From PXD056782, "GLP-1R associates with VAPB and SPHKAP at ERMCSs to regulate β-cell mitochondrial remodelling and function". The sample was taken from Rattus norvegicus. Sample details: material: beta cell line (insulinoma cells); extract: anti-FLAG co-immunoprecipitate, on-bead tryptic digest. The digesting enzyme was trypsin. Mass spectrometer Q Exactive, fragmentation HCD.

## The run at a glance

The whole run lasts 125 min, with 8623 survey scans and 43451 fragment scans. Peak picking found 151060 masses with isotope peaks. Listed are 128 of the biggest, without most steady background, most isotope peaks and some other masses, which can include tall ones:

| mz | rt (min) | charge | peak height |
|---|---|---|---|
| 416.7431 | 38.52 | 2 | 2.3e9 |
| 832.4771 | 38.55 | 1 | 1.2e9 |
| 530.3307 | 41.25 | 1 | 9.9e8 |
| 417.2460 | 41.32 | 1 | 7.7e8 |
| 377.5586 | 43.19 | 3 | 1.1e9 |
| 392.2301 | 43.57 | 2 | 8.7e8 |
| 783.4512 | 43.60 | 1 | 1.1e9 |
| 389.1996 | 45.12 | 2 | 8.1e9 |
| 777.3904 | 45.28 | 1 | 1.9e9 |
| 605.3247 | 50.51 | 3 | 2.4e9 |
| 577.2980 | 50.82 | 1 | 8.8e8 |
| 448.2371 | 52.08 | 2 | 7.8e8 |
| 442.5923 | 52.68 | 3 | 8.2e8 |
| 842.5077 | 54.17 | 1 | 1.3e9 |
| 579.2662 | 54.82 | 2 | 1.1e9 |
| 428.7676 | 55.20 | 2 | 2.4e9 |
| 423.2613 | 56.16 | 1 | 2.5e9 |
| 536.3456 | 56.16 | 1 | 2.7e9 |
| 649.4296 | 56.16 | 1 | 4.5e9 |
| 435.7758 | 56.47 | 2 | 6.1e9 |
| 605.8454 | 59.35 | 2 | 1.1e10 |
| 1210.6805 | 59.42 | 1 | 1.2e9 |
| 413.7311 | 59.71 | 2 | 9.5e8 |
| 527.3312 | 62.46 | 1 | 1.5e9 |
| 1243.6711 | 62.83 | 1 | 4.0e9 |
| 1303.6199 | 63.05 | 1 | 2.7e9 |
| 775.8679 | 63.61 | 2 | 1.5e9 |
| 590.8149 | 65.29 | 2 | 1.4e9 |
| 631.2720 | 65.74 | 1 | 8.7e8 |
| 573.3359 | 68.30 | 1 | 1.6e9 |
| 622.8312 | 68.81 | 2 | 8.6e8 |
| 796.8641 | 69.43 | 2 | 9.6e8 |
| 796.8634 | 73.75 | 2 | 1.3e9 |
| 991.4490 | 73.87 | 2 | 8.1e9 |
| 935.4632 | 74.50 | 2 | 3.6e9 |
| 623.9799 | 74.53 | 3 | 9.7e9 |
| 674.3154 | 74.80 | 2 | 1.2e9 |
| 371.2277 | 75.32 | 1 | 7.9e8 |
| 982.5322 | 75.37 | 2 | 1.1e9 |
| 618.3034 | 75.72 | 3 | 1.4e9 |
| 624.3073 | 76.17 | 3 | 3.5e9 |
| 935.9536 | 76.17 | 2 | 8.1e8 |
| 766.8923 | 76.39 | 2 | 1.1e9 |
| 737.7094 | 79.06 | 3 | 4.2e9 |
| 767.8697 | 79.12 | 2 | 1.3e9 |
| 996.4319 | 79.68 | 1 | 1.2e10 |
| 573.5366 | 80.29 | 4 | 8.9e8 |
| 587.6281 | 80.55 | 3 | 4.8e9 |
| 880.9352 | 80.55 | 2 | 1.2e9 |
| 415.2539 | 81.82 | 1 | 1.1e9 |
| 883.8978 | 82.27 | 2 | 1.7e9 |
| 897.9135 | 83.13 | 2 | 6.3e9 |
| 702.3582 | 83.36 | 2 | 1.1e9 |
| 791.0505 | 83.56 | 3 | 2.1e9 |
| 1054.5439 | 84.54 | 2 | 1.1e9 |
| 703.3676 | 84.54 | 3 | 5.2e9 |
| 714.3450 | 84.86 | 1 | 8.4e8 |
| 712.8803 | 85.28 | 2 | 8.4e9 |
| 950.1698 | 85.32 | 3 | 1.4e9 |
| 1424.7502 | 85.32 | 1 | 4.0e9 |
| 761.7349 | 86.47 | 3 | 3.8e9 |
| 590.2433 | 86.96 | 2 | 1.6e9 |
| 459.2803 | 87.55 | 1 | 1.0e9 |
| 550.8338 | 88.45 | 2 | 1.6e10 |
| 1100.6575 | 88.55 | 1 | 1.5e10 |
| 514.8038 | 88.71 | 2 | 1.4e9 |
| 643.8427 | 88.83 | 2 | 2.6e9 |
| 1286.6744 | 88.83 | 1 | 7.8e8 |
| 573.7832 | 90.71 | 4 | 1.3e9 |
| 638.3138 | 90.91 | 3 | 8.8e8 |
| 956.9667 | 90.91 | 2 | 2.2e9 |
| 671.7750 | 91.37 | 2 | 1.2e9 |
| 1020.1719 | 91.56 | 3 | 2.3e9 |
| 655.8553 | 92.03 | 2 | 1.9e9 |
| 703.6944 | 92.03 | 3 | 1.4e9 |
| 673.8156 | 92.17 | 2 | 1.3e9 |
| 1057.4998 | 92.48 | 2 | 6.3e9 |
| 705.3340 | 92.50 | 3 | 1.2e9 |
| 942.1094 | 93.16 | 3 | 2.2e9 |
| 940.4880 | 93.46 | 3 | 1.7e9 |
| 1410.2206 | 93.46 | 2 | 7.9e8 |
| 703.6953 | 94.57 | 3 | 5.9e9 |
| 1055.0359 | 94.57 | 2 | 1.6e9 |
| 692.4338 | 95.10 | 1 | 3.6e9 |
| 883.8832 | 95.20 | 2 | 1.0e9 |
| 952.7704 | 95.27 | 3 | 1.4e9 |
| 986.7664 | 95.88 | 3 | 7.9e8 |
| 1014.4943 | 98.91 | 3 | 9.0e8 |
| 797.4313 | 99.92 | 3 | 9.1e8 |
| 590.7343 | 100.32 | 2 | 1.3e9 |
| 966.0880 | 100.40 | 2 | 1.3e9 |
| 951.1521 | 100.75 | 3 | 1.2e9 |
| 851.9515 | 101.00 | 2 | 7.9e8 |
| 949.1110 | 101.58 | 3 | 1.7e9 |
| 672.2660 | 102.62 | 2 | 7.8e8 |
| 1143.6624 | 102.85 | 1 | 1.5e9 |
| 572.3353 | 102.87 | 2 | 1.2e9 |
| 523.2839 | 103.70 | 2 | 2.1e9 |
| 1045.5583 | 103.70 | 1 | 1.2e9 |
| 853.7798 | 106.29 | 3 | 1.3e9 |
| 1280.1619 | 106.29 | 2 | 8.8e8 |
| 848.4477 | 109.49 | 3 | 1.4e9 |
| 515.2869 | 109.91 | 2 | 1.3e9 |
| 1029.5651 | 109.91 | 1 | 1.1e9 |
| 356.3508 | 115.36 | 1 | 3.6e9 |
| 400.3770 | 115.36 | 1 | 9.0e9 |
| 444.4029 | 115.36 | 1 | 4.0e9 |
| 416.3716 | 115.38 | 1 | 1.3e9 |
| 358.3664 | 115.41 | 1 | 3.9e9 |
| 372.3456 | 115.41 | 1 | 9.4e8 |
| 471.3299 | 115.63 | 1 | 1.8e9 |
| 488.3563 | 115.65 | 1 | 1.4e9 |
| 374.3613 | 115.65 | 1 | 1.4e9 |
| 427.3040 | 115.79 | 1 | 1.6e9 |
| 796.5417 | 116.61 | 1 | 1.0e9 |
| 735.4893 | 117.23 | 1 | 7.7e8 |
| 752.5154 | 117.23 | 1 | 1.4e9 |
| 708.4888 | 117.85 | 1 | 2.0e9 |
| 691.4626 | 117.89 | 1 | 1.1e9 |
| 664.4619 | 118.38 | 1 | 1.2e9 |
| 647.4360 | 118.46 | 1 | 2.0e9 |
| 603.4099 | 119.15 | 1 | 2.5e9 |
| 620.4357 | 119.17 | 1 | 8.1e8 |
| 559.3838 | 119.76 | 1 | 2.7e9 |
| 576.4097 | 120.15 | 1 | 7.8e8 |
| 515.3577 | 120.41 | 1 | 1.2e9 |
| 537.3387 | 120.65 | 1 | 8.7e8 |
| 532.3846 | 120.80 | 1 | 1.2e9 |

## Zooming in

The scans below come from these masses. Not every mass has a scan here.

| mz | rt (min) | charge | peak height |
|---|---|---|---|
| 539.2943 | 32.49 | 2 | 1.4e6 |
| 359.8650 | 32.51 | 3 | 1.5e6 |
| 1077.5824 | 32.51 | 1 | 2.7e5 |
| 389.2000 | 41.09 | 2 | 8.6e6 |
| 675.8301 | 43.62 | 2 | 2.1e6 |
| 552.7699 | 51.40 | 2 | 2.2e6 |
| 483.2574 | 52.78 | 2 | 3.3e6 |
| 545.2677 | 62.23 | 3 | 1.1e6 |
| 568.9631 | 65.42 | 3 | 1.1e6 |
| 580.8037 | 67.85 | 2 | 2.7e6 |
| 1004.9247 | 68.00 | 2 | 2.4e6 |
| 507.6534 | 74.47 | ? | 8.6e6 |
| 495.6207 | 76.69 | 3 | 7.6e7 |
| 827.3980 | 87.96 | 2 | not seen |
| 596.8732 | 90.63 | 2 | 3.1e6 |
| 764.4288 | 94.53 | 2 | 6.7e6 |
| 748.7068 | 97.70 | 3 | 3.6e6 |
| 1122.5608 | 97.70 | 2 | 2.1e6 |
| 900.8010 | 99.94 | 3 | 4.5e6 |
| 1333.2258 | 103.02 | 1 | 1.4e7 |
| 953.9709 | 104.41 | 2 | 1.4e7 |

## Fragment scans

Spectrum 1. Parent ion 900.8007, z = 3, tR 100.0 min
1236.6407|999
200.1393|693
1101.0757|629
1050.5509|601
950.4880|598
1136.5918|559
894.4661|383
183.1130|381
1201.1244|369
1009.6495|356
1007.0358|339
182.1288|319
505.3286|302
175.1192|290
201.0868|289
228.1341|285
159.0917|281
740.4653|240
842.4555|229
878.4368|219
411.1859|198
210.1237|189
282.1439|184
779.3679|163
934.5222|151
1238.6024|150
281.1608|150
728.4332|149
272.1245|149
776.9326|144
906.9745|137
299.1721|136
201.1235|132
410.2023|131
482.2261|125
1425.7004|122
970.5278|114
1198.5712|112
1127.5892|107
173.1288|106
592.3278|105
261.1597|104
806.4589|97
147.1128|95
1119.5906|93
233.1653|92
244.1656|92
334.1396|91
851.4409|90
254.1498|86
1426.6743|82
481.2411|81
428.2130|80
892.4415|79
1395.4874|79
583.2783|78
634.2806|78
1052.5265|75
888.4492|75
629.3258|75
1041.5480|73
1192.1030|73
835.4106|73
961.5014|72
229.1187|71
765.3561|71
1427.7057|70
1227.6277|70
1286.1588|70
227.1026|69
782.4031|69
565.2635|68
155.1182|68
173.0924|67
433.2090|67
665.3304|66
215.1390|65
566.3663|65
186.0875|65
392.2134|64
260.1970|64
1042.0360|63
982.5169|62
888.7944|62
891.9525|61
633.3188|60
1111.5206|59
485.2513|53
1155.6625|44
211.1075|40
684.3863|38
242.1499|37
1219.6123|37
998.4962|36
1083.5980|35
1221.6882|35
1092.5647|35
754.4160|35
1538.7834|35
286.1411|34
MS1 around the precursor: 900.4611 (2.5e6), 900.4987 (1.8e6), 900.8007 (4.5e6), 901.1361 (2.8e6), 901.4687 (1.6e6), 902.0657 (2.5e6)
Fragment matches:
| m/z | ion |
|---|---|
| 175.1192 | y(1) +R |
| 740.4653 | y(6) |
| 1009.6495 | y(8) +LR |
| 505.3286 | y(8)^2+ |
| 776.9326 | y(12)^2+ |
| 842.4555 | y(13)^2+ +M |
| 906.9745 | y(14)^2+ +E |
| 950.4880 | y(15)^2+ +S |
| 1007.0358 | y(16)^2+ +I |
| 1050.5509 | y(17)^2+ +S |
| 1101.0757 | y(18)^2+ +T |
| 1136.5918 | y(19)^2+ +A |
| 1201.1244 | y(20)^2+ +E |
| 1236.6407 | y(21)^2+ +A |
| 1286.1588 | y(22)^2+ +V |
| 228.1341 | b(2) +QV |
| 299.1721 | b(3) +A |
| 428.2130 | b(4) +E |
| 1221.6882 | y(10)-NH3 |
| 1041.5480 | y(17)-H2O^2+ |
| 1042.0360 | y(17)-NH3^2+ |
| 1092.5647 | y(18)-NH3^2+ |
| 1127.5892 | y(19)-H2O^2+ |
| 1192.1030 | y(20)-H2O^2+ |
| 1227.6277 | y(21)-H2O^2+ |
| 210.1237 | b(2)-H2O |
| 211.1075 | b(2)-NH3 |
| 281.1608 | b(3)-H2O |
| 282.1439 | b(3)-NH3 |
| 410.2023 | b(4)-H2O |
| 411.1859 | b(4)-NH3 |
| 481.2411 | b(5)-H2O |
| 482.2261 | b(5)-NH3 |
| 583.2783 | b(6)-NH3 |
| 782.4031 | b(8)-H2O |
| 200.1393 | a(2) |
| 894.4661 | prec-H2O^3+ |
| 173.0924 | internal-AT |
| 173.1288 | internal-SI-CO |
| 183.1130 | internal-SI-H2O |
| 201.0868 | internal-AE |
| 201.1235 | internal-SI |
| 229.1187 | internal-DL |
| 272.1245 | internal-AEA |
| 159.0917 | Imm-W |
Shortlist:
1) QVAEATSISEMWQNDLRPLLIER picked at isotope +1 (secure)

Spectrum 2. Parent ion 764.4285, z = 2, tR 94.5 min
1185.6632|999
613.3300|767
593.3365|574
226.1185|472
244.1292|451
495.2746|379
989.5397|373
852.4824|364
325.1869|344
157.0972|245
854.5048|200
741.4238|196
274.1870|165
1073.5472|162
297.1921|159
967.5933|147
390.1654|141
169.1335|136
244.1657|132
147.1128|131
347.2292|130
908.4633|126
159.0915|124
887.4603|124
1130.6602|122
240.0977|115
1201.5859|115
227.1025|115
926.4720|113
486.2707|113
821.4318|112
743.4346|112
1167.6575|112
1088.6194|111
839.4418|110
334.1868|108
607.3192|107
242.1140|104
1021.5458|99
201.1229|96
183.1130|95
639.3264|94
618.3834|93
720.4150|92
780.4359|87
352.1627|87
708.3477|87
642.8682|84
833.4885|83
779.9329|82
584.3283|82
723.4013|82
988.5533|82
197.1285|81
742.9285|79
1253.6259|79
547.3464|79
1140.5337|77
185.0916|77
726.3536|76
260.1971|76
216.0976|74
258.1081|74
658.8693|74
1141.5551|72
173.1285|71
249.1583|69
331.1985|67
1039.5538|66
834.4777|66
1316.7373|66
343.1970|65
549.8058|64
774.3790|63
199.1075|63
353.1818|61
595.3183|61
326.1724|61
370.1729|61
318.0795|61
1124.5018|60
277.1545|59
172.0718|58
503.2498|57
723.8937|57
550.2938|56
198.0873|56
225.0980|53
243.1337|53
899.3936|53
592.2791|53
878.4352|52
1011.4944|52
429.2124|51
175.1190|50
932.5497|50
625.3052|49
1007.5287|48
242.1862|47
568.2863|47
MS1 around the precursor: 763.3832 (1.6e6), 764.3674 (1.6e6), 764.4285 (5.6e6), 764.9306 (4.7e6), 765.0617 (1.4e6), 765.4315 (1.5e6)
Fragment matches:
| m/z | ion |
|---|---|
| 147.1128 | y(1) +K |
| 260.1971 | y(2) +L |
| 347.2292 | y(3) +S |
| 547.3464 | y(5) +SL |
| 618.3834 | y(6) +A |
| 852.4824 | y(8) +SF |
| 989.5397 | y(9) +H |
| 495.2746 | y(9)^2+ |
| 1088.6194 | y(10) +V |
| 1185.6632 | y(11) +P |
| 593.3365 | y(11)^2+ |
| 642.8682 | y(12)^2+ +V |
| 157.0972 | b(1) +[Carbamyl]-I |
| 244.1292 | b(2) +S |
| 343.1970 | b(3) +V |
| 242.1862 | y(2)-H2O |
| 834.4777 | y(8)-H2O |
| 486.2707 | y(9)-H2O^2+ |
| 1167.6575 | y(11)-H2O |
| 584.3283 | y(11)-H2O^2+ |
| 226.1185 | b(2)-H2O |
| 325.1869 | b(3)-H2O |
| 169.1335 | internal-VP-CO |
| 173.1285 | internal-SL-CO |
| 183.1130 | internal-SL-H2O |
| 197.1285 | internal-VP |
| 201.1229 | internal-SL |
| 225.0980 | internal-HS |
| 334.1868 | internal-PVH |
| 568.2863 | internal-PVHSF |
| 639.3264 | internal-PVHSFA |
Shortlist:
1) [Carbamyl]-ISVPVHSFASLSLK (probable)

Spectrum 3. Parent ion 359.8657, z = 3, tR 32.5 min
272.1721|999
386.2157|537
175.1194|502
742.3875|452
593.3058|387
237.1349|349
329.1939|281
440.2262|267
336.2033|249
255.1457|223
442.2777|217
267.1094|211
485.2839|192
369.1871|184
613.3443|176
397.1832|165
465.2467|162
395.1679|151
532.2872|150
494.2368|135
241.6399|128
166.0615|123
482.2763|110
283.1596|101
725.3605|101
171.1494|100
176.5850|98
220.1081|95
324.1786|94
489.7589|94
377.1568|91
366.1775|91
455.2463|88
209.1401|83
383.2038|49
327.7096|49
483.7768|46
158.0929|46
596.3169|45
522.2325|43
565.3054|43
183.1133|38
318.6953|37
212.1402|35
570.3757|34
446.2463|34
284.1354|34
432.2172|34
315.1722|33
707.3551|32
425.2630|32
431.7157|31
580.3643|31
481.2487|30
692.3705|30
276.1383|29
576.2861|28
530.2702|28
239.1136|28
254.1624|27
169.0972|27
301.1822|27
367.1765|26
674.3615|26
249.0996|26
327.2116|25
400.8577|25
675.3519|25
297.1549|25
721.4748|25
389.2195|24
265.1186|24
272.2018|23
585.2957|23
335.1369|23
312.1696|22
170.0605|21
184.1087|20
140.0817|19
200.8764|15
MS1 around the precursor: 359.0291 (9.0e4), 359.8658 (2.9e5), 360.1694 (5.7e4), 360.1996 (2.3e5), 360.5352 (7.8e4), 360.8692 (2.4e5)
Fragment matches:
| m/z | ion |
|---|---|
| 175.1194 | y(1) +R |
| 272.1721 | y(2) +P |
| 386.2157 | y(3) +N |
| 485.2839 | y(4) +V |
| 613.3443 | y(5) +Q |
| 742.3875 | y(6) +E |
| 440.2262 | y(7)^2+ +H |
| 489.7589 | y(8)^2+ +V |
| 336.2033 | b(3) +VVH |
| 465.2467 | b(4) +E |
| 593.3058 | b(5) +Q |
| 297.1549 | b(5)^2+ |
| 692.3705 | b(6) +V |
| 158.0929 | y(1)-NH3 |
| 254.1624 | y(2)-H2O |
| 255.1457 | y(2)-NH3 |
| 369.1871 | y(3)-NH3 |
| 596.3169 | y(5)-NH3 |
| 725.3605 | y(6)-NH3 |
| 431.7157 | y(7)-NH3^2+ |
| 481.2487 | y(8)-NH3^2+ |
| 674.3615 | b(6)-H2O |
| 675.3519 | b(6)-NH3 |
| 171.1494 | a(2) |
| 209.1401 | internal-VH-CO |
| 237.1349 | internal-VH |
| 239.1136 | internal-HE-CO |
| 249.0996 | internal-HE-H2O |
| 267.1094 | internal-HE |
| 366.1775 | internal-VHE |
| 377.1568 | internal-HEQ-H2O |
| 395.1679 | internal-HEQ |
| 494.2368 | internal-VHEQ |
| 432.2172 | y(7)-NH3^2+ 13C |
Shortlist:
1) VVHEQVNPR (secure)

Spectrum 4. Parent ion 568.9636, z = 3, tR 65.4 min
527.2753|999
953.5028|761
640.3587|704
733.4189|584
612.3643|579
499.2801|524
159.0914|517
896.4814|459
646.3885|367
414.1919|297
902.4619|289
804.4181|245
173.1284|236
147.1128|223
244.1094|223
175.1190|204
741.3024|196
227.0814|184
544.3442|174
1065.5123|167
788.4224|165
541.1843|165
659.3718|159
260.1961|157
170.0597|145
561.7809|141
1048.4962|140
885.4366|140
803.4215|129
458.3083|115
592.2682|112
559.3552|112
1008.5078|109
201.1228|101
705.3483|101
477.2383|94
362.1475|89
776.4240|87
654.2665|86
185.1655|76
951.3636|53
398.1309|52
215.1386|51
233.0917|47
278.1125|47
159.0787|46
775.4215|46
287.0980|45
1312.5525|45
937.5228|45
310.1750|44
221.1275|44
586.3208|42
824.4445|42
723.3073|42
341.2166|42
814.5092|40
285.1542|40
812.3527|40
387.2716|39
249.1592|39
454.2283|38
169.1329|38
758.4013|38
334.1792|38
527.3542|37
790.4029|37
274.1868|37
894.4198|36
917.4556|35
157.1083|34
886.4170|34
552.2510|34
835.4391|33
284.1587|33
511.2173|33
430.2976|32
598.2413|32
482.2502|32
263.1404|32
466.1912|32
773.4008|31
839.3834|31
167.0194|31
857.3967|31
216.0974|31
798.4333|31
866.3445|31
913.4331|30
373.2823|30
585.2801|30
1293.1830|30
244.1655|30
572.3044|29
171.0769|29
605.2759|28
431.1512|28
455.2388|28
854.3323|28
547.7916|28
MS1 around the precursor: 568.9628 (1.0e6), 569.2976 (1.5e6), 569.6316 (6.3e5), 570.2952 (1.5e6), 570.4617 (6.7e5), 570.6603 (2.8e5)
Fragment matches:
| m/z | ion |
|---|---|
| 147.1128 | y(1) +K |
| 260.1961 | y(2) +I |
| 373.2823 | y(3) +I |
| 430.2976 | y(4) +G |
| 544.3442 | y(5) +N |
| 659.3718 | y(6) +D |
| 788.4224 | y(7) +E |
| 902.4619 | y(8) +N |
| 1065.5123 | y(9) +Y |
| 414.1919 | b(4) |
| 527.2753 | b(5) +I |
| 640.3587 | b(6) +I |
| 803.4215 | b(7) +Y |
| 917.4556 | b(8) +N |
| 885.4366 | y(8)-NH3 |
| 1048.4962 | y(9)-NH3 |
| 499.2801 | a(5) |
| 612.3643 | a(6) |
| 285.1542 | internal-NGI |
| 287.0980 | internal-DNG |
Shortlist:
1) RGPCIIYNEDNGIIK (secure)

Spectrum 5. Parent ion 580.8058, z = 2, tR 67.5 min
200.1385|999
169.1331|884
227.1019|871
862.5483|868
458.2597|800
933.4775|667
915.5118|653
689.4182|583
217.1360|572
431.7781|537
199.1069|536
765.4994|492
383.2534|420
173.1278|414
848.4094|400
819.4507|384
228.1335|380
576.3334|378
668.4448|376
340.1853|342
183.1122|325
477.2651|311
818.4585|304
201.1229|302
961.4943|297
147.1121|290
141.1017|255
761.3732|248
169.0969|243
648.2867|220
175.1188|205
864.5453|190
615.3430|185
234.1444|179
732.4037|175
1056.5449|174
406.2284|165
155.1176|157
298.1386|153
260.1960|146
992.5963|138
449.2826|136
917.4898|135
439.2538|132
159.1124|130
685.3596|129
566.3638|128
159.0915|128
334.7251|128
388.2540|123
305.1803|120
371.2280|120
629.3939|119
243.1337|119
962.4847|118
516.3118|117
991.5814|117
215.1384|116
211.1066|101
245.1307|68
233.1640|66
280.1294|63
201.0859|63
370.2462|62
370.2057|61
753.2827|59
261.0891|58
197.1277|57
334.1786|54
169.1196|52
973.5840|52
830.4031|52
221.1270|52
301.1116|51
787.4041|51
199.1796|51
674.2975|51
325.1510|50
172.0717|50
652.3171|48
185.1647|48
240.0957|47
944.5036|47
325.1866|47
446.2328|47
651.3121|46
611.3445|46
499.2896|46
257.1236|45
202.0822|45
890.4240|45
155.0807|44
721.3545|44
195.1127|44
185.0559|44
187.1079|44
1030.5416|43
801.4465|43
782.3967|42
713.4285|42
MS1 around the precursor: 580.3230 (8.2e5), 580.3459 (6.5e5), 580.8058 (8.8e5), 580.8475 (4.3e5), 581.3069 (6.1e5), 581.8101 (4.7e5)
Fragment matches:
| m/z | ion |
|---|---|
| 147.1121 | y(1) +K |
| 260.1960 | y(2) +L |
| 388.2540 | y(3) +Q |
| 516.3118 | y(4) +Q |
| 629.3939 | y(5) +L |
| 732.4037 | y(6) +C |
| 933.4775 | y(8) +NS |
| 228.1335 | b(2) +NL |
| 370.2462 | y(3)-H2O |
| 371.2280 | y(3)-NH3 |
| 499.2896 | y(4)-NH3 |
| 211.1066 | b(2)-NH3 |
| 325.1510 | b(3)-NH3 |
| 200.1385 | a(2) |
Shortlist:
1) NLNSCLQQLK (secure)

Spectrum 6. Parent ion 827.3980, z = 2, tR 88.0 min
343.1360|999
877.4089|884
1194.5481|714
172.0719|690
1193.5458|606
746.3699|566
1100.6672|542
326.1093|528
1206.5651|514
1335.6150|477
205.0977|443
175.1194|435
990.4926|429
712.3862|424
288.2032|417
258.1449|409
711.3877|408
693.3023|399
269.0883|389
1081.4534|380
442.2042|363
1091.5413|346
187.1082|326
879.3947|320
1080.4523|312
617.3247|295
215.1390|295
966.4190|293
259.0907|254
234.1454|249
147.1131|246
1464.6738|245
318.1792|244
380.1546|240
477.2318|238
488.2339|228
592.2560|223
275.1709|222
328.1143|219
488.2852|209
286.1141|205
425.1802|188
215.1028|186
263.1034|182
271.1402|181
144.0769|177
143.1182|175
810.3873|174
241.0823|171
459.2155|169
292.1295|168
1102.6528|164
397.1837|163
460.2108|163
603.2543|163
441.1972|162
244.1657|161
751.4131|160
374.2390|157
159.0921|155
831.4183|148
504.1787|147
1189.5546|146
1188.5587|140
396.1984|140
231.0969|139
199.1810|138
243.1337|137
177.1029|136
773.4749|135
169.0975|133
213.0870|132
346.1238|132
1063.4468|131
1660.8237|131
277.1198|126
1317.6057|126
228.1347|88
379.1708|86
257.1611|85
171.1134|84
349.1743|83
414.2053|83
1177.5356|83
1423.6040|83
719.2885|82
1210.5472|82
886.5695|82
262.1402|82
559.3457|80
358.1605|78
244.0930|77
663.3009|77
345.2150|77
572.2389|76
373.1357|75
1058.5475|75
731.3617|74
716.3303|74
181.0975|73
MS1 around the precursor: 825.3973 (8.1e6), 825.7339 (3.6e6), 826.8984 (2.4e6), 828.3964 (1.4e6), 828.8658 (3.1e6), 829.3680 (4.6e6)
Fragment matches:
| m/z | ion |
|---|---|
| 147.1131 | y(1) +K |
| 275.1709 | y(2) +Q |
| 374.2390 | y(3) +V |
| 488.2852 | y(4) +N |
| 617.3247 | y(5) +E |
| 746.3699 | y(6) +E |
| 877.4089 | y(7) +M |
| 990.4926 | y(8) +L |
| 1091.5413 | y(9) +T |
| 1206.5651 | y(10) +D |
| 1335.6150 | y(11) +E |
| 205.0977 | b(2) +FG |
| 318.1792 | b(3) +I |
| 663.3009 | b(6) +EDT |
| 257.1611 | y(2)-H2O |
| 258.1449 | y(2)-NH3 |
| 1188.5587 | y(10)-H2O |
| 1189.5546 | y(10)-NH3 |
| 1317.6057 | y(11)-H2O |
| 716.3303 | y(12)-NH3^2+ |
| 177.1029 | a(2) |
| 328.1143 | internal-EDT-H2O |
| 346.1238 | internal-EDT |
| 358.1605 | internal-IED |
| 373.1357 | internal-EEN |
| 504.1787 | internal-MEEN |
Shortlist:
1) FGIEDTLMEENVQK picked at isotope +1 (secure)

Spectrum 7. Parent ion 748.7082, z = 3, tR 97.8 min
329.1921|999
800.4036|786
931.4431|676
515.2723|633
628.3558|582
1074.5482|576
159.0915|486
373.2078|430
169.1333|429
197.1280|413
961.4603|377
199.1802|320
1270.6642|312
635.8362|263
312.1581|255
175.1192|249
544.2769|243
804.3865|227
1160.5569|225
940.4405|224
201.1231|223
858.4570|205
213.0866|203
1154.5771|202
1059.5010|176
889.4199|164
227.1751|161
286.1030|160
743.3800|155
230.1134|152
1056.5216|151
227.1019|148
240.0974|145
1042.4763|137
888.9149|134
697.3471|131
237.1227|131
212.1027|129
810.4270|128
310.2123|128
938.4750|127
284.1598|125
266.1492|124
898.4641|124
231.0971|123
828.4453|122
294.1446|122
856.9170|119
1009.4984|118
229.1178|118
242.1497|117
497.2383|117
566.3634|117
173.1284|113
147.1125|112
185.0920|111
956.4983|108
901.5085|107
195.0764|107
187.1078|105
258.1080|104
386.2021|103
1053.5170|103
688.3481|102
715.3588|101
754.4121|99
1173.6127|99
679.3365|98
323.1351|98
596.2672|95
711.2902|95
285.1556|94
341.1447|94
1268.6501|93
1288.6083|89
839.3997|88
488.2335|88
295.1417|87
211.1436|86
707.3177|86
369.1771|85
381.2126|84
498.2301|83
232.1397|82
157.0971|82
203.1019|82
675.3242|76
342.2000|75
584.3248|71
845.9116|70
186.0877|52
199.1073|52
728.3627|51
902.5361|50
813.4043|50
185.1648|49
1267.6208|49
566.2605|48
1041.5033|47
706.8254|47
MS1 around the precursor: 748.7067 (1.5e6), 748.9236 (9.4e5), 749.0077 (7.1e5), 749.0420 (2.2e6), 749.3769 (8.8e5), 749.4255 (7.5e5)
Fragment matches:
| m/z | ion |
|---|---|
| 175.1192 | y(1) +R |
| 232.1397 | y(2) +G |
| 329.1921 | y(3) +P |
| 515.2723 | y(4) +W |
| 628.3558 | y(5) +I |
| 743.3800 | y(6) +D |
| 800.4036 | y(7) +G |
| 931.4431 | y(8) +M |
| 1059.5010 | y(9) +Q |
| 1160.5569 | y(10) +T |
| 1288.6083 | y(11) +Q |
| 231.0971 | b(2) +ET |
| 715.3588 | b(7) |
| 828.4453 | b(8) +L |
| 956.4983 | b(9) +Q |
| 1042.4763 | y(9)-NH3 |
| 813.4043 | y(14)-NH3^2+ |
| 856.9170 | y(15)-NH3^2+ |
| 213.0866 | b(2)-H2O |
| 312.1581 | b(3)-H2O |
| 369.1771 | b(4)-H2O |
| 497.2383 | b(5)-H2O |
| 697.3471 | b(7)-H2O |
| 810.4270 | b(8)-H2O |
| 203.1019 | a(2) |
| 285.1556 | internal-VGQ |
| 386.2021 | internal-TVGQ |
| 159.0915 | Imm-W |
Shortlist:
1) ETVGQSLLQQTQMGDIWPGR (secure)

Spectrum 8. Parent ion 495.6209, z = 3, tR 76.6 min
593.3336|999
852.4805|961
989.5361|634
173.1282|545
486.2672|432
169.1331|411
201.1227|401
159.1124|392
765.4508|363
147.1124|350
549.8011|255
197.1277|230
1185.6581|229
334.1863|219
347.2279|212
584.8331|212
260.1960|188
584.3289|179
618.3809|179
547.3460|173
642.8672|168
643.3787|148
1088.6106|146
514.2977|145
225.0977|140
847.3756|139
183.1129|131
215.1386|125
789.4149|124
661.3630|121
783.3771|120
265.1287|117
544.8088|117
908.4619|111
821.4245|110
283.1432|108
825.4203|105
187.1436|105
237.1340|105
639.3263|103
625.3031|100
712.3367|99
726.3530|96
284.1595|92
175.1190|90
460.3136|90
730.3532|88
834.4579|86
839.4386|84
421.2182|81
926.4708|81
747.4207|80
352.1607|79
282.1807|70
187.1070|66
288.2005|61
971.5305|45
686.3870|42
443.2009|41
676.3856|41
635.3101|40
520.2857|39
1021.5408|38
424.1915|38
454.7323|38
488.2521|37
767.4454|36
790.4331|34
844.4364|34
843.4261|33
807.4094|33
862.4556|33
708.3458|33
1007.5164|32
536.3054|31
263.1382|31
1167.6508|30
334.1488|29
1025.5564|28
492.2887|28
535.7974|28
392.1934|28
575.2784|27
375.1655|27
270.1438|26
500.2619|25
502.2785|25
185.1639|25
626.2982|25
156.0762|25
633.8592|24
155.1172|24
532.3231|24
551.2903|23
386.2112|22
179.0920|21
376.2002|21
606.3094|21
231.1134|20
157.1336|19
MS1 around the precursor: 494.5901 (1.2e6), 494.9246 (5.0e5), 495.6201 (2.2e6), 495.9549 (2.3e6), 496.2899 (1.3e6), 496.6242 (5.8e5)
Relative to scan 2, this peptide measures about 43.00 Da lighter. Shared peaks include that scan's y(5), y(6), y(8), y(9), y(10), y(11), y(11)^2+ and y(12)^2+. Shifted by that mass: that scan's b(2) to 201.1227.
Fragment matches:
| m/z | ion |
|---|---|
| 147.1124 | y(1) +K |
| 260.1960 | y(2) +L |
| 347.2279 | y(3) +S |
| 460.3136 | y(4) +L |
| 547.3460 | y(5) +S |
| 618.3809 | y(6) +A |
| 765.4508 | y(7) +F |
| 852.4805 | y(8) +S |
| 989.5361 | y(9) +H |
| 1088.6106 | y(10) +V |
| 544.8088 | y(10)^2+ |
| 1185.6581 | y(11) +P |
| 593.3336 | y(11)^2+ |
| 642.8672 | y(12)^2+ +V |
| 686.3870 | y(13)^2+ +S |
| 201.1227 | b(2) +IS |
| 971.5305 | y(9)-H2O |
| 486.2672 | y(9)-H2O^2+ |
| 535.7974 | y(10)-H2O^2+ |
| 1167.6508 | y(11)-H2O |
| 584.3289 | y(11)-H2O^2+ |
| 633.8592 | y(12)-H2O^2+ |
| 183.1129 | b(2)-H2O |
| 282.1807 | b(3)-H2O |
| 173.1282 | a(2) |
| 159.1124 | internal-SV-CO |
| 169.1331 | internal-VP-CO |
| 187.1070 | internal-SV |
| 197.1277 | internal-VP |
| 225.0977 | internal-HS |
| 237.1340 | internal-VH |
| 284.1595 | internal-SVP |
| 334.1863 | internal-PVH |
| 421.2182 | internal-PVHS |
| 443.2009 | internal-HSFA |
| 639.3263 | internal-PVHSFA |
| 584.8331 | y(11)-H2O^2+ 13C |
Shortlist:
1) ISVPVHSFASLSLK (secure)

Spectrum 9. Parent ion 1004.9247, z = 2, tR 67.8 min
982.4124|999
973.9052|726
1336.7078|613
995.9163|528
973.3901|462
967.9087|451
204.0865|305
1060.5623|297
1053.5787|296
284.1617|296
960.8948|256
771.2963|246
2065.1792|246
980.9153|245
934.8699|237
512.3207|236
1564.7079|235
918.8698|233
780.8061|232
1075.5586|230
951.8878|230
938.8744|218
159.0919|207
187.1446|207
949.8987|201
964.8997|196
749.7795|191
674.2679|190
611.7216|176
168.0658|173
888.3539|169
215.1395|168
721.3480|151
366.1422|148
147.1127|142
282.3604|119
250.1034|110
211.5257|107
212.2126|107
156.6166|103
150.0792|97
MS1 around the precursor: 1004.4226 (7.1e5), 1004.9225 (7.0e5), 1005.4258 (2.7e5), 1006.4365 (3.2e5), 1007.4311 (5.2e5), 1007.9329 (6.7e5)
Fragment matches: nothing assigned
Shortlist: none found

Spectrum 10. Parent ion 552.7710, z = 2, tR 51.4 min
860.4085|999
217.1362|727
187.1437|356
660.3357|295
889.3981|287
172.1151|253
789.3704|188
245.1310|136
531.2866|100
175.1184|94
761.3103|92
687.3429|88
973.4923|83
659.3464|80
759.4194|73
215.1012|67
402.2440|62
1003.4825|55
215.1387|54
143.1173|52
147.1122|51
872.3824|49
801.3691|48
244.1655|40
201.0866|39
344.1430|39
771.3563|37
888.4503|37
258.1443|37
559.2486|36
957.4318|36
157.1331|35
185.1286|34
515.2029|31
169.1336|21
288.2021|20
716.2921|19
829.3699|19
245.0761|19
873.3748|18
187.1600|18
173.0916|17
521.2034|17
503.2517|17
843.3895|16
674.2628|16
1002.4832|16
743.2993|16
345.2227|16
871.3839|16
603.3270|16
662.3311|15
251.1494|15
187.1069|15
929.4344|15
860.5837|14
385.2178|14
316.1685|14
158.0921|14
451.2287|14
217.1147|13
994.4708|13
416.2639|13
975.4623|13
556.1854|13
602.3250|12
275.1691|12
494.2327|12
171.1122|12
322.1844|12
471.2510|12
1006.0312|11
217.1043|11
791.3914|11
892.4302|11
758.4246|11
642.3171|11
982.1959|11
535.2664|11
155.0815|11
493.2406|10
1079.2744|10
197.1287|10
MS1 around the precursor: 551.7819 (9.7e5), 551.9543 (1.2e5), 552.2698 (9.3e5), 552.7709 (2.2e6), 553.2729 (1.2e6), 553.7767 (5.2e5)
Fragment matches:
| m/z | ion |
|---|---|
| 175.1184 | y(1) +R |
| 288.2021 | y(2) +L |
| 402.2440 | y(3) +N |
| 531.2866 | y(4) +E |
| 660.3357 | y(5) +E |
| 789.3704 | y(6) +E |
| 860.4085 | y(7) +A |
| 973.4923 | y(8) +I |
| 245.1310 | b(2) +MI |
| 316.1685 | b(3) +A |
| 158.0921 | y(1)-NH3 |
| 385.2178 | y(3)-NH3 |
| 642.3171 | y(5)-H2O |
| 771.3563 | y(6)-H2O |
| 843.3895 | y(7)-NH3 |
| 217.1362 | a(2) |
| 157.1331 | internal-IA-CO |
| 173.0916 | internal-AE-CO |
| 185.1286 | internal-IA |
| 201.0866 | internal-AE |
Shortlist:
1) MIAEEENLR (secure)
Another precursor seems to contribute: VDEVGGEALGR, charge 2, m/z 551.28; its peaks: b(2) 215.1012, b(3) 344.1430, y(3) 345.2227, y(6) 602.3250, y(7) 659.3464, y(10) 1002.4832

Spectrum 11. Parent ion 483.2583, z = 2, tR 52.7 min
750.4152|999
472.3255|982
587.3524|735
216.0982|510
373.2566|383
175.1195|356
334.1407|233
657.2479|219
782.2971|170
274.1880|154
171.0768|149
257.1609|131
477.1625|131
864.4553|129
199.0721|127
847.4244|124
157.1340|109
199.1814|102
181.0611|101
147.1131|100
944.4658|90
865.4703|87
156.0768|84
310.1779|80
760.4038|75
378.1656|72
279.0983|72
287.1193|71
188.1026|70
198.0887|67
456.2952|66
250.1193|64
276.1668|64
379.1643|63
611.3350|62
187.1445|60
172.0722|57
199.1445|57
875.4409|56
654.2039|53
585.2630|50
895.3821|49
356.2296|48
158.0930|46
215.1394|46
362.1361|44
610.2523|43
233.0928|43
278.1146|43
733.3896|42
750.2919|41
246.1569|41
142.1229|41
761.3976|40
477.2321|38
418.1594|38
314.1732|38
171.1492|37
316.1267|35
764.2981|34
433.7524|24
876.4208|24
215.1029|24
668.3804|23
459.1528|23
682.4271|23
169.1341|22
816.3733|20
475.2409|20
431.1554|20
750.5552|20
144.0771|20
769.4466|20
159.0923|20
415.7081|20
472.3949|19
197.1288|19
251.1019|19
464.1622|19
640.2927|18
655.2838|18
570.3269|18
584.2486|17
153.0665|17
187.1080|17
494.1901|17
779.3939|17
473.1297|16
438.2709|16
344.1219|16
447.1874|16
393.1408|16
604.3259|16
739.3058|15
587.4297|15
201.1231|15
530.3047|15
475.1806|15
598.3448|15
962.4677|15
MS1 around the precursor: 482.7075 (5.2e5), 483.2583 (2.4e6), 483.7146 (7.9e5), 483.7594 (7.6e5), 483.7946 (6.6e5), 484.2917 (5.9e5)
Fragment matches:
| m/z | ion |
|---|---|
| 175.1195 | y(1) +R |
| 274.1880 | y(2) +V |
| 373.2566 | y(3) +V |
| 472.3255 | y(4) +V |
| 587.3524 | y(5) +D |
| 750.4152 | y(6) +Y |
| 864.4553 | y(7) +N |
| 216.0982 | b(2) +TN |
| 379.1643 | b(3) +Y |
| 494.1901 | b(4) +D |
| 158.0930 | y(1)-NH3 |
| 257.1609 | y(2)-NH3 |
| 356.2296 | y(3)-NH3 |
| 570.3269 | y(5)-NH3 |
| 733.3896 | y(6)-NH3 |
| 198.0887 | b(2)-H2O |
| 199.0721 | b(2)-NH3 |
| 362.1361 | b(3)-NH3 |
| 477.1625 | b(4)-NH3 |
| 188.1026 | a(2) |
| 171.1492 | internal-VV-CO |
| 187.1080 | internal-DV-CO |
| 199.1445 | internal-VV |
| 215.1029 | internal-DV |
| 250.1193 | internal-NY-CO |
| 251.1019 | internal-YD-CO |
| 278.1146 | internal-NY |
| 279.0983 | internal-YD |
| 314.1732 | internal-DVV |
| 378.1656 | internal-YDV |
| 393.1408 | internal-NYD |
| 477.2321 | internal-YDVV |
Shortlist:
1) TNYDVVVR (secure)

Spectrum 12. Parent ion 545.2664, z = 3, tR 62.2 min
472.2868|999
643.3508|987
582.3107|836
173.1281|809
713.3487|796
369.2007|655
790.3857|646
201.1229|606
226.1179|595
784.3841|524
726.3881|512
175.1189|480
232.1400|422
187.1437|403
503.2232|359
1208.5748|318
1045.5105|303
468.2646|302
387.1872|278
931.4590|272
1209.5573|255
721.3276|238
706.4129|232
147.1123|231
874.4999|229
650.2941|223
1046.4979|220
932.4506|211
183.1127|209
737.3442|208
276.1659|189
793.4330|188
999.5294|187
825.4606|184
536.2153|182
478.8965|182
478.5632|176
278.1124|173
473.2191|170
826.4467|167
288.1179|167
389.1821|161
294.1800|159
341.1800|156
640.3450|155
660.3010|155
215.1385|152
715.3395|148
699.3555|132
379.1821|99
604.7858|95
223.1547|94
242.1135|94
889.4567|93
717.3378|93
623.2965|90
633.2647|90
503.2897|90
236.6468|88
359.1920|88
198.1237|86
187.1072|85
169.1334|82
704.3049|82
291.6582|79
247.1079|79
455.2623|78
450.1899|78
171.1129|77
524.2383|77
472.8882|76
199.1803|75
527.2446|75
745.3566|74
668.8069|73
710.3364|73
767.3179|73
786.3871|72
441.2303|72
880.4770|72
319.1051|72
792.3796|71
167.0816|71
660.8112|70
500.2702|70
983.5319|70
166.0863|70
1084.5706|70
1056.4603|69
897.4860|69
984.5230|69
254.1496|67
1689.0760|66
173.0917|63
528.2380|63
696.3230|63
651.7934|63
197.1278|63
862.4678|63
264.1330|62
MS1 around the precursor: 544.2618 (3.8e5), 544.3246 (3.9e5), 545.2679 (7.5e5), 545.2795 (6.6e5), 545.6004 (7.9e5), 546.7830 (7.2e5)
Fragment matches:
| m/z | ion |
|---|---|
| 175.1189 | y(1) +R |
| 232.1400 | y(2) +G |
| 369.2007 | y(3) +H |
| 468.2646 | y(4) +V |
| 582.3107 | y(5) +N |
| 291.6582 | y(5)^2+ |
| 713.3487 | y(6) +M |
| 784.3841 | y(7) +A |
| 931.4590 | y(8) +F |
| 1045.5105 | y(9) +N |
| 1208.5748 | y(10) +Y |
| 604.7858 | y(10)^2+ |
| 668.8069 | y(11)^2+ +Q |
| 717.3378 | y(12)^2+ +P |
| 478.5632 | y(12)^3+ |
| 201.1229 | b(2) +LS |
| 696.3230 | y(6)-NH3 |
| 660.3010 | y(11)-NH3^2+ |
| 183.1127 | b(2)-H2O |
| 721.3276 | b(13)-H2O^2+ |
| 173.1281 | a(2) |
| 389.1821 | internal-PQY |
| 503.2232 | internal-PQYN |
| 650.2941 | internal-PQYNF |
| 478.8965 | y(12)^3+ 13C |
Shortlist:
1) LSPQYNFAMNVHGR (secure)

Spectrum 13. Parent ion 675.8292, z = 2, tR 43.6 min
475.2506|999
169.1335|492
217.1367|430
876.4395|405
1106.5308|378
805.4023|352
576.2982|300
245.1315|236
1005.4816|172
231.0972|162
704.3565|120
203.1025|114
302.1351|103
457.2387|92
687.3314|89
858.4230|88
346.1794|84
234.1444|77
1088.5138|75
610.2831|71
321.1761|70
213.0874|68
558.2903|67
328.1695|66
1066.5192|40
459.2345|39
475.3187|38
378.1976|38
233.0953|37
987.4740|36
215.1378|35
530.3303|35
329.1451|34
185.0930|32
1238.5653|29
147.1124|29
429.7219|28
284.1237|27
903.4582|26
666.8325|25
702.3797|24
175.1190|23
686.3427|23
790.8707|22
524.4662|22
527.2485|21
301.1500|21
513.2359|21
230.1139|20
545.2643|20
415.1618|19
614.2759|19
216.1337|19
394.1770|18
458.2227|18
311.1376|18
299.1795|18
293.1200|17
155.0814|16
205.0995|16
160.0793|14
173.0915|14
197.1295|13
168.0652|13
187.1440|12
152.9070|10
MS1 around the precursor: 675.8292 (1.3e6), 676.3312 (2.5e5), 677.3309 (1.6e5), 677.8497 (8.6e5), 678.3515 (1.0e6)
Fragment matches:
| m/z | ion |
|---|---|
| 147.1124 | y(1) +K |
| 234.1444 | y(2) +S |
| 321.1761 | y(3) +S |
| 378.1976 | y(4) +G |
| 475.2506 | y(5) +P |
| 576.2982 | y(6) +T |
| 704.3565 | y(7) +Q |
| 805.4023 | y(8) +T |
| 876.4395 | y(9) +A |
| 1005.4816 | y(10) +E |
| 1106.5308 | y(11) +T |
| 245.1315 | b(2) +LM |
| 346.1794 | b(3) +T |
| 216.1337 | y(2)-H2O |
| 457.2387 | y(5)-H2O |
| 458.2227 | y(5)-NH3 |
| 558.2903 | y(6)-H2O |
| 686.3427 | y(7)-H2O |
| 687.3314 | y(7)-NH3 |
| 858.4230 | y(9)-H2O |
| 429.7219 | y(9)-H2O^2+ |
| 987.4740 | y(10)-H2O |
| 1088.5138 | y(11)-H2O |
| 610.2831 | y(12)-H2O^2+ |
| 328.1695 | b(3)-H2O |
| 217.1367 | a(2) |
| 155.0814 | internal-PG |
| 173.0915 | internal-AT |
| 203.1025 | internal-TE-CO |
| 205.0995 | internal-MT-CO |
| 213.0874 | internal-TE-H2O |
| 230.1139 | internal-TQ |
| 231.0972 | internal-TE |
| 233.0953 | internal-MT |
| 284.1237 | internal-TEA-H2O |
| 301.1500 | internal-ATQ |
| 302.1351 | internal-TEA |
| 329.1451 | internal-PGSS |
Shortlist:
1) LMTEATQTPGSSK (secure)

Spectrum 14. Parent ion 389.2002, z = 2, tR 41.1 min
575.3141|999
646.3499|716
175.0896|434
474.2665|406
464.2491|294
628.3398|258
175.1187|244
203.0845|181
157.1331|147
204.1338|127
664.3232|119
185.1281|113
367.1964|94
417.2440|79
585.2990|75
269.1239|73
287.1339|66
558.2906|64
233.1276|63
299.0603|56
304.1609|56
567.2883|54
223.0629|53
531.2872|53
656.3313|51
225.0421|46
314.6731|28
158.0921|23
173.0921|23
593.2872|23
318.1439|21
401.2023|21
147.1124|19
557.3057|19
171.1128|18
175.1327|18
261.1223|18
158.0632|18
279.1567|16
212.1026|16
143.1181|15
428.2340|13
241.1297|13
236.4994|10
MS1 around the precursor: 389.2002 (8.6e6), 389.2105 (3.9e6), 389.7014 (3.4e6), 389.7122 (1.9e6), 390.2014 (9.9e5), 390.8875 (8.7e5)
Fragment matches:
| m/z | ion |
|---|---|
| 175.1187 | y(1) +R |
| 304.1609 | y(2) +E |
| 417.2440 | y(3) +L |
| 474.2665 | y(4) +G |
| 575.3141 | y(5) +T |
| 646.3499 | y(6) +A |
| 203.0845 | b(2) +MA |
| 158.0921 | y(1)-NH3 |
| 287.1339 | y(2)-NH3 |
| 557.3057 | y(5)-H2O |
| 558.2906 | y(5)-NH3 |
| 279.1567 | y(5)-H2O^2+ |
| 628.3398 | y(6)-H2O |
| 314.6731 | y(6)-H2O^2+ |
| 175.0896 | a(2) |
| 143.1181 | internal-GL-CO |
| 171.1128 | internal-GL |
| 173.0921 | internal-AT |
| 401.2023 | internal-TGLE |
Shortlist:
1) MATGLER (secure)

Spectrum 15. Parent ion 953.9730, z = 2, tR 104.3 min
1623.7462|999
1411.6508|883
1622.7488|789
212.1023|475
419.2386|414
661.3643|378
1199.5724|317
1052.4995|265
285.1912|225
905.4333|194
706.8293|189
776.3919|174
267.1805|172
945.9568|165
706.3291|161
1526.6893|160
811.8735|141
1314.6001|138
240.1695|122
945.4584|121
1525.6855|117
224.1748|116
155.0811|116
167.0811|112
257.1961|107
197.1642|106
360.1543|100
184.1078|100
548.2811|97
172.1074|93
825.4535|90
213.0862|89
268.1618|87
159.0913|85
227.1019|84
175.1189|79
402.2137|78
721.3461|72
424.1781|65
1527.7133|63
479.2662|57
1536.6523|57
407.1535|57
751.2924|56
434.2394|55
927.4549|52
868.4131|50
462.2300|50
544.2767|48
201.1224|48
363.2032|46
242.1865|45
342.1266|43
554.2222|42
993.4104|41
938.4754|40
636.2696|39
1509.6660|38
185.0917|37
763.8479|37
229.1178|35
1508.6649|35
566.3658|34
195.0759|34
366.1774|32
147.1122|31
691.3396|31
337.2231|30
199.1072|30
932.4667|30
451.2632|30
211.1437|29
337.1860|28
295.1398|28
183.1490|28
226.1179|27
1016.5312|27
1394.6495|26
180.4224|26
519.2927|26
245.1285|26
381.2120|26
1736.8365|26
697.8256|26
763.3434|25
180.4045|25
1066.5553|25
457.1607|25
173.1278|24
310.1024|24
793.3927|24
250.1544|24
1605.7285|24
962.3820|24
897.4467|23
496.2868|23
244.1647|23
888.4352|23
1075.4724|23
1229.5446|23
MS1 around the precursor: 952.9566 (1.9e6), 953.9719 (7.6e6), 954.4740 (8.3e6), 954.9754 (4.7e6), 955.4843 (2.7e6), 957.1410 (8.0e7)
Fragment matches:
| m/z | ion |
|---|---|
| 175.1189 | y(1) +R |
| 419.2386 | y(3) +PF |
| 548.2811 | y(4) +E |
| 661.3643 | y(5) +L |
| 776.3919 | y(6) +D |
| 905.4333 | y(7) +E |
| 1052.4995 | y(8) +F |
| 1199.5724 | y(9) +F |
| 1314.6001 | y(10) +D |
| 1411.6508 | y(11) +P |
| 706.3291 | y(11)^2+ |
| 1525.6855 | y(12) +N |
| 763.3434 | y(12)^2+ |
| 1622.7488 | y(13) +P |
| 811.8735 | y(13)^2+ |
| 868.4131 | y(14)^2+ +I |
| 172.1074 | b(1) +[Carbamyl]-K |
| 285.1912 | b(2) +I |
| 496.2868 | b(4) +PN |
| 402.2137 | y(3)-NH3 |
| 1508.6649 | y(12)-NH3 |
| 1605.7285 | y(13)-NH3 |
| 267.1805 | b(2)-H2O |
| 268.1618 | b(2)-NH3 |
| 479.2662 | b(4)-NH3 |
| 691.3396 | b(6)-NH3 |
| 1229.5446 | b(10)-NH3 |
| 257.1961 | a(2) |
| 945.4584 | prec-NH3^2+ |
| 183.1490 | internal-IP-CO |
| 184.1078 | internal-PN-CO |
| 185.0917 | internal-PD-CO |
| 199.1072 | internal-EP-CO |
| 201.1224 | internal-DL-CO |
| 211.1437 | internal-IP |
| 212.1023 | internal-PN |
| 213.0862 | internal-PD |
| 227.1019 | internal-EP |
| 229.1178 | internal-DL |
| 245.1285 | internal-PF |
| 360.1543 | internal-PDF |
| 424.1781 | internal-PNPD |
| 751.2924 | internal-PDFFED |
| 706.8293 | y(11)^2+ 13C |
| 763.8479 | y(12)^2+ 13C |
| 945.9568 | prec-NH3^2+ 13C |
| 1509.6660 | y(12)-NH3 13C |
| 1526.6893 | y(12) 13C |
| 1623.7462 | y(13) 13C |
Shortlist:
1) [Carbamyl]-KIPNPDFFEDLEPFR (favoured)
2) K[Carbamyl]IPNPDFFEDLEPFR (outside chance)

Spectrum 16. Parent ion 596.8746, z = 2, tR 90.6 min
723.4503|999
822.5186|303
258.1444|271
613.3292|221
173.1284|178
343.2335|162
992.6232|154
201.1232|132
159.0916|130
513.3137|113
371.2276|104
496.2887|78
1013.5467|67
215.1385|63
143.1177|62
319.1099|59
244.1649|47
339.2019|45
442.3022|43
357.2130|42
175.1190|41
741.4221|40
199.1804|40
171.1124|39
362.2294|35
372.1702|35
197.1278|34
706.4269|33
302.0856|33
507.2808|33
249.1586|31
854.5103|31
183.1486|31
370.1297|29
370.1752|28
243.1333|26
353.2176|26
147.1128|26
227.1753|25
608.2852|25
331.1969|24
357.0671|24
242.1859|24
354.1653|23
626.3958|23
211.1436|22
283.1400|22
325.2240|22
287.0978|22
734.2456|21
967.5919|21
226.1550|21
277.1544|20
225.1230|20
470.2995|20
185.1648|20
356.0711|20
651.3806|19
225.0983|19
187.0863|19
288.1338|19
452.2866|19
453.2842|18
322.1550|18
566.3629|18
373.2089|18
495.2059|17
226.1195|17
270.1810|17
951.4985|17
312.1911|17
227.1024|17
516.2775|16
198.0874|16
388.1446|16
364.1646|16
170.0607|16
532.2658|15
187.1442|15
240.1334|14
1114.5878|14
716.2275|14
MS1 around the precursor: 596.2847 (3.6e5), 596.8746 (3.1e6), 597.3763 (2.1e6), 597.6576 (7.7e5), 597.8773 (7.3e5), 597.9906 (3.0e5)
Fragment matches:
| m/z | ion |
|---|---|
| 175.1190 | y(1) +R |
| 513.3137 | y(4) +PLQ |
| 626.3958 | y(5) +L |
| 723.4503 | y(6) +P |
| 362.2294 | y(6)^2+ |
| 822.5186 | y(7) +V |
| 992.6232 | y(9) +GI |
| 201.1232 | b(2) +SL |
| 258.1444 | b(3) +G |
| 371.2276 | b(4) +I |
| 470.2995 | b(5) +V |
| 496.2887 | y(4)-NH3 |
| 706.4269 | y(6)-NH3 |
| 240.1334 | b(3)-H2O |
| 353.2176 | b(4)-H2O |
| 452.2866 | b(5)-H2O |
| 173.1284 | a(2) |
| 343.2335 | a(4) |
| 442.3022 | a(5) |
| 143.1177 | internal-LG-CO |
| 171.1124 | internal-LG |
| 183.1486 | internal-PL-CO |
| 197.1278 | internal-VP |
| 211.1436 | internal-PL |
| 270.1810 | internal-GIV |
| 339.2019 | internal-PLQ |
Shortlist:
1) SLGIVPLPLQR (secure)

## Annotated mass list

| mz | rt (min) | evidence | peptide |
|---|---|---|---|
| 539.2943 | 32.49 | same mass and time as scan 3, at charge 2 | VVHEQVNPR |
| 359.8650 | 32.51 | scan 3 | VVHEQVNPR |
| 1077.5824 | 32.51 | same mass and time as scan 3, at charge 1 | VVHEQVNPR |
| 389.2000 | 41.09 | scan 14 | MATGLER |
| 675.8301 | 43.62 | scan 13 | LMTEATQTPGSSK |
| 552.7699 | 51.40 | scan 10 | MIAEEENLR |
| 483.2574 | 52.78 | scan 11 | TNYDVVVR |
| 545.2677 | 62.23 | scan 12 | LSPQYNFAMNVHGR |
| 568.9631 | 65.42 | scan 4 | RGPCIIYNEDNGIIK |
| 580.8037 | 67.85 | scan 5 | NLNSCLQQLK |
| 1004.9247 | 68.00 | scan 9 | unassigned |
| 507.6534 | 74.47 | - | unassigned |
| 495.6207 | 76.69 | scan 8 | ISVPVHSFASLSLK |
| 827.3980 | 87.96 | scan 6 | FGIEDTLMEENVQK picked at isotope +1 |
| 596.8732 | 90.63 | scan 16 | SLGIVPLPLQR |
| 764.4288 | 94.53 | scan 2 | [Carbamyl]-ISVPVHSFASLSLK |
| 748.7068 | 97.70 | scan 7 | ETVGQSLLQQTQMGDIWPGR |
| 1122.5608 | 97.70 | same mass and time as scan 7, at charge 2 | ETVGQSLLQQTQMGDIWPGR |
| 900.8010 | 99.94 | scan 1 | QVAEATSISEMWQNDLRPLLIER picked at isotope +1 |
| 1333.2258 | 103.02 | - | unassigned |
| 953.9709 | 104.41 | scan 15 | [Carbamyl]-KIPNPDFFEDLEPFR (site uncertain) |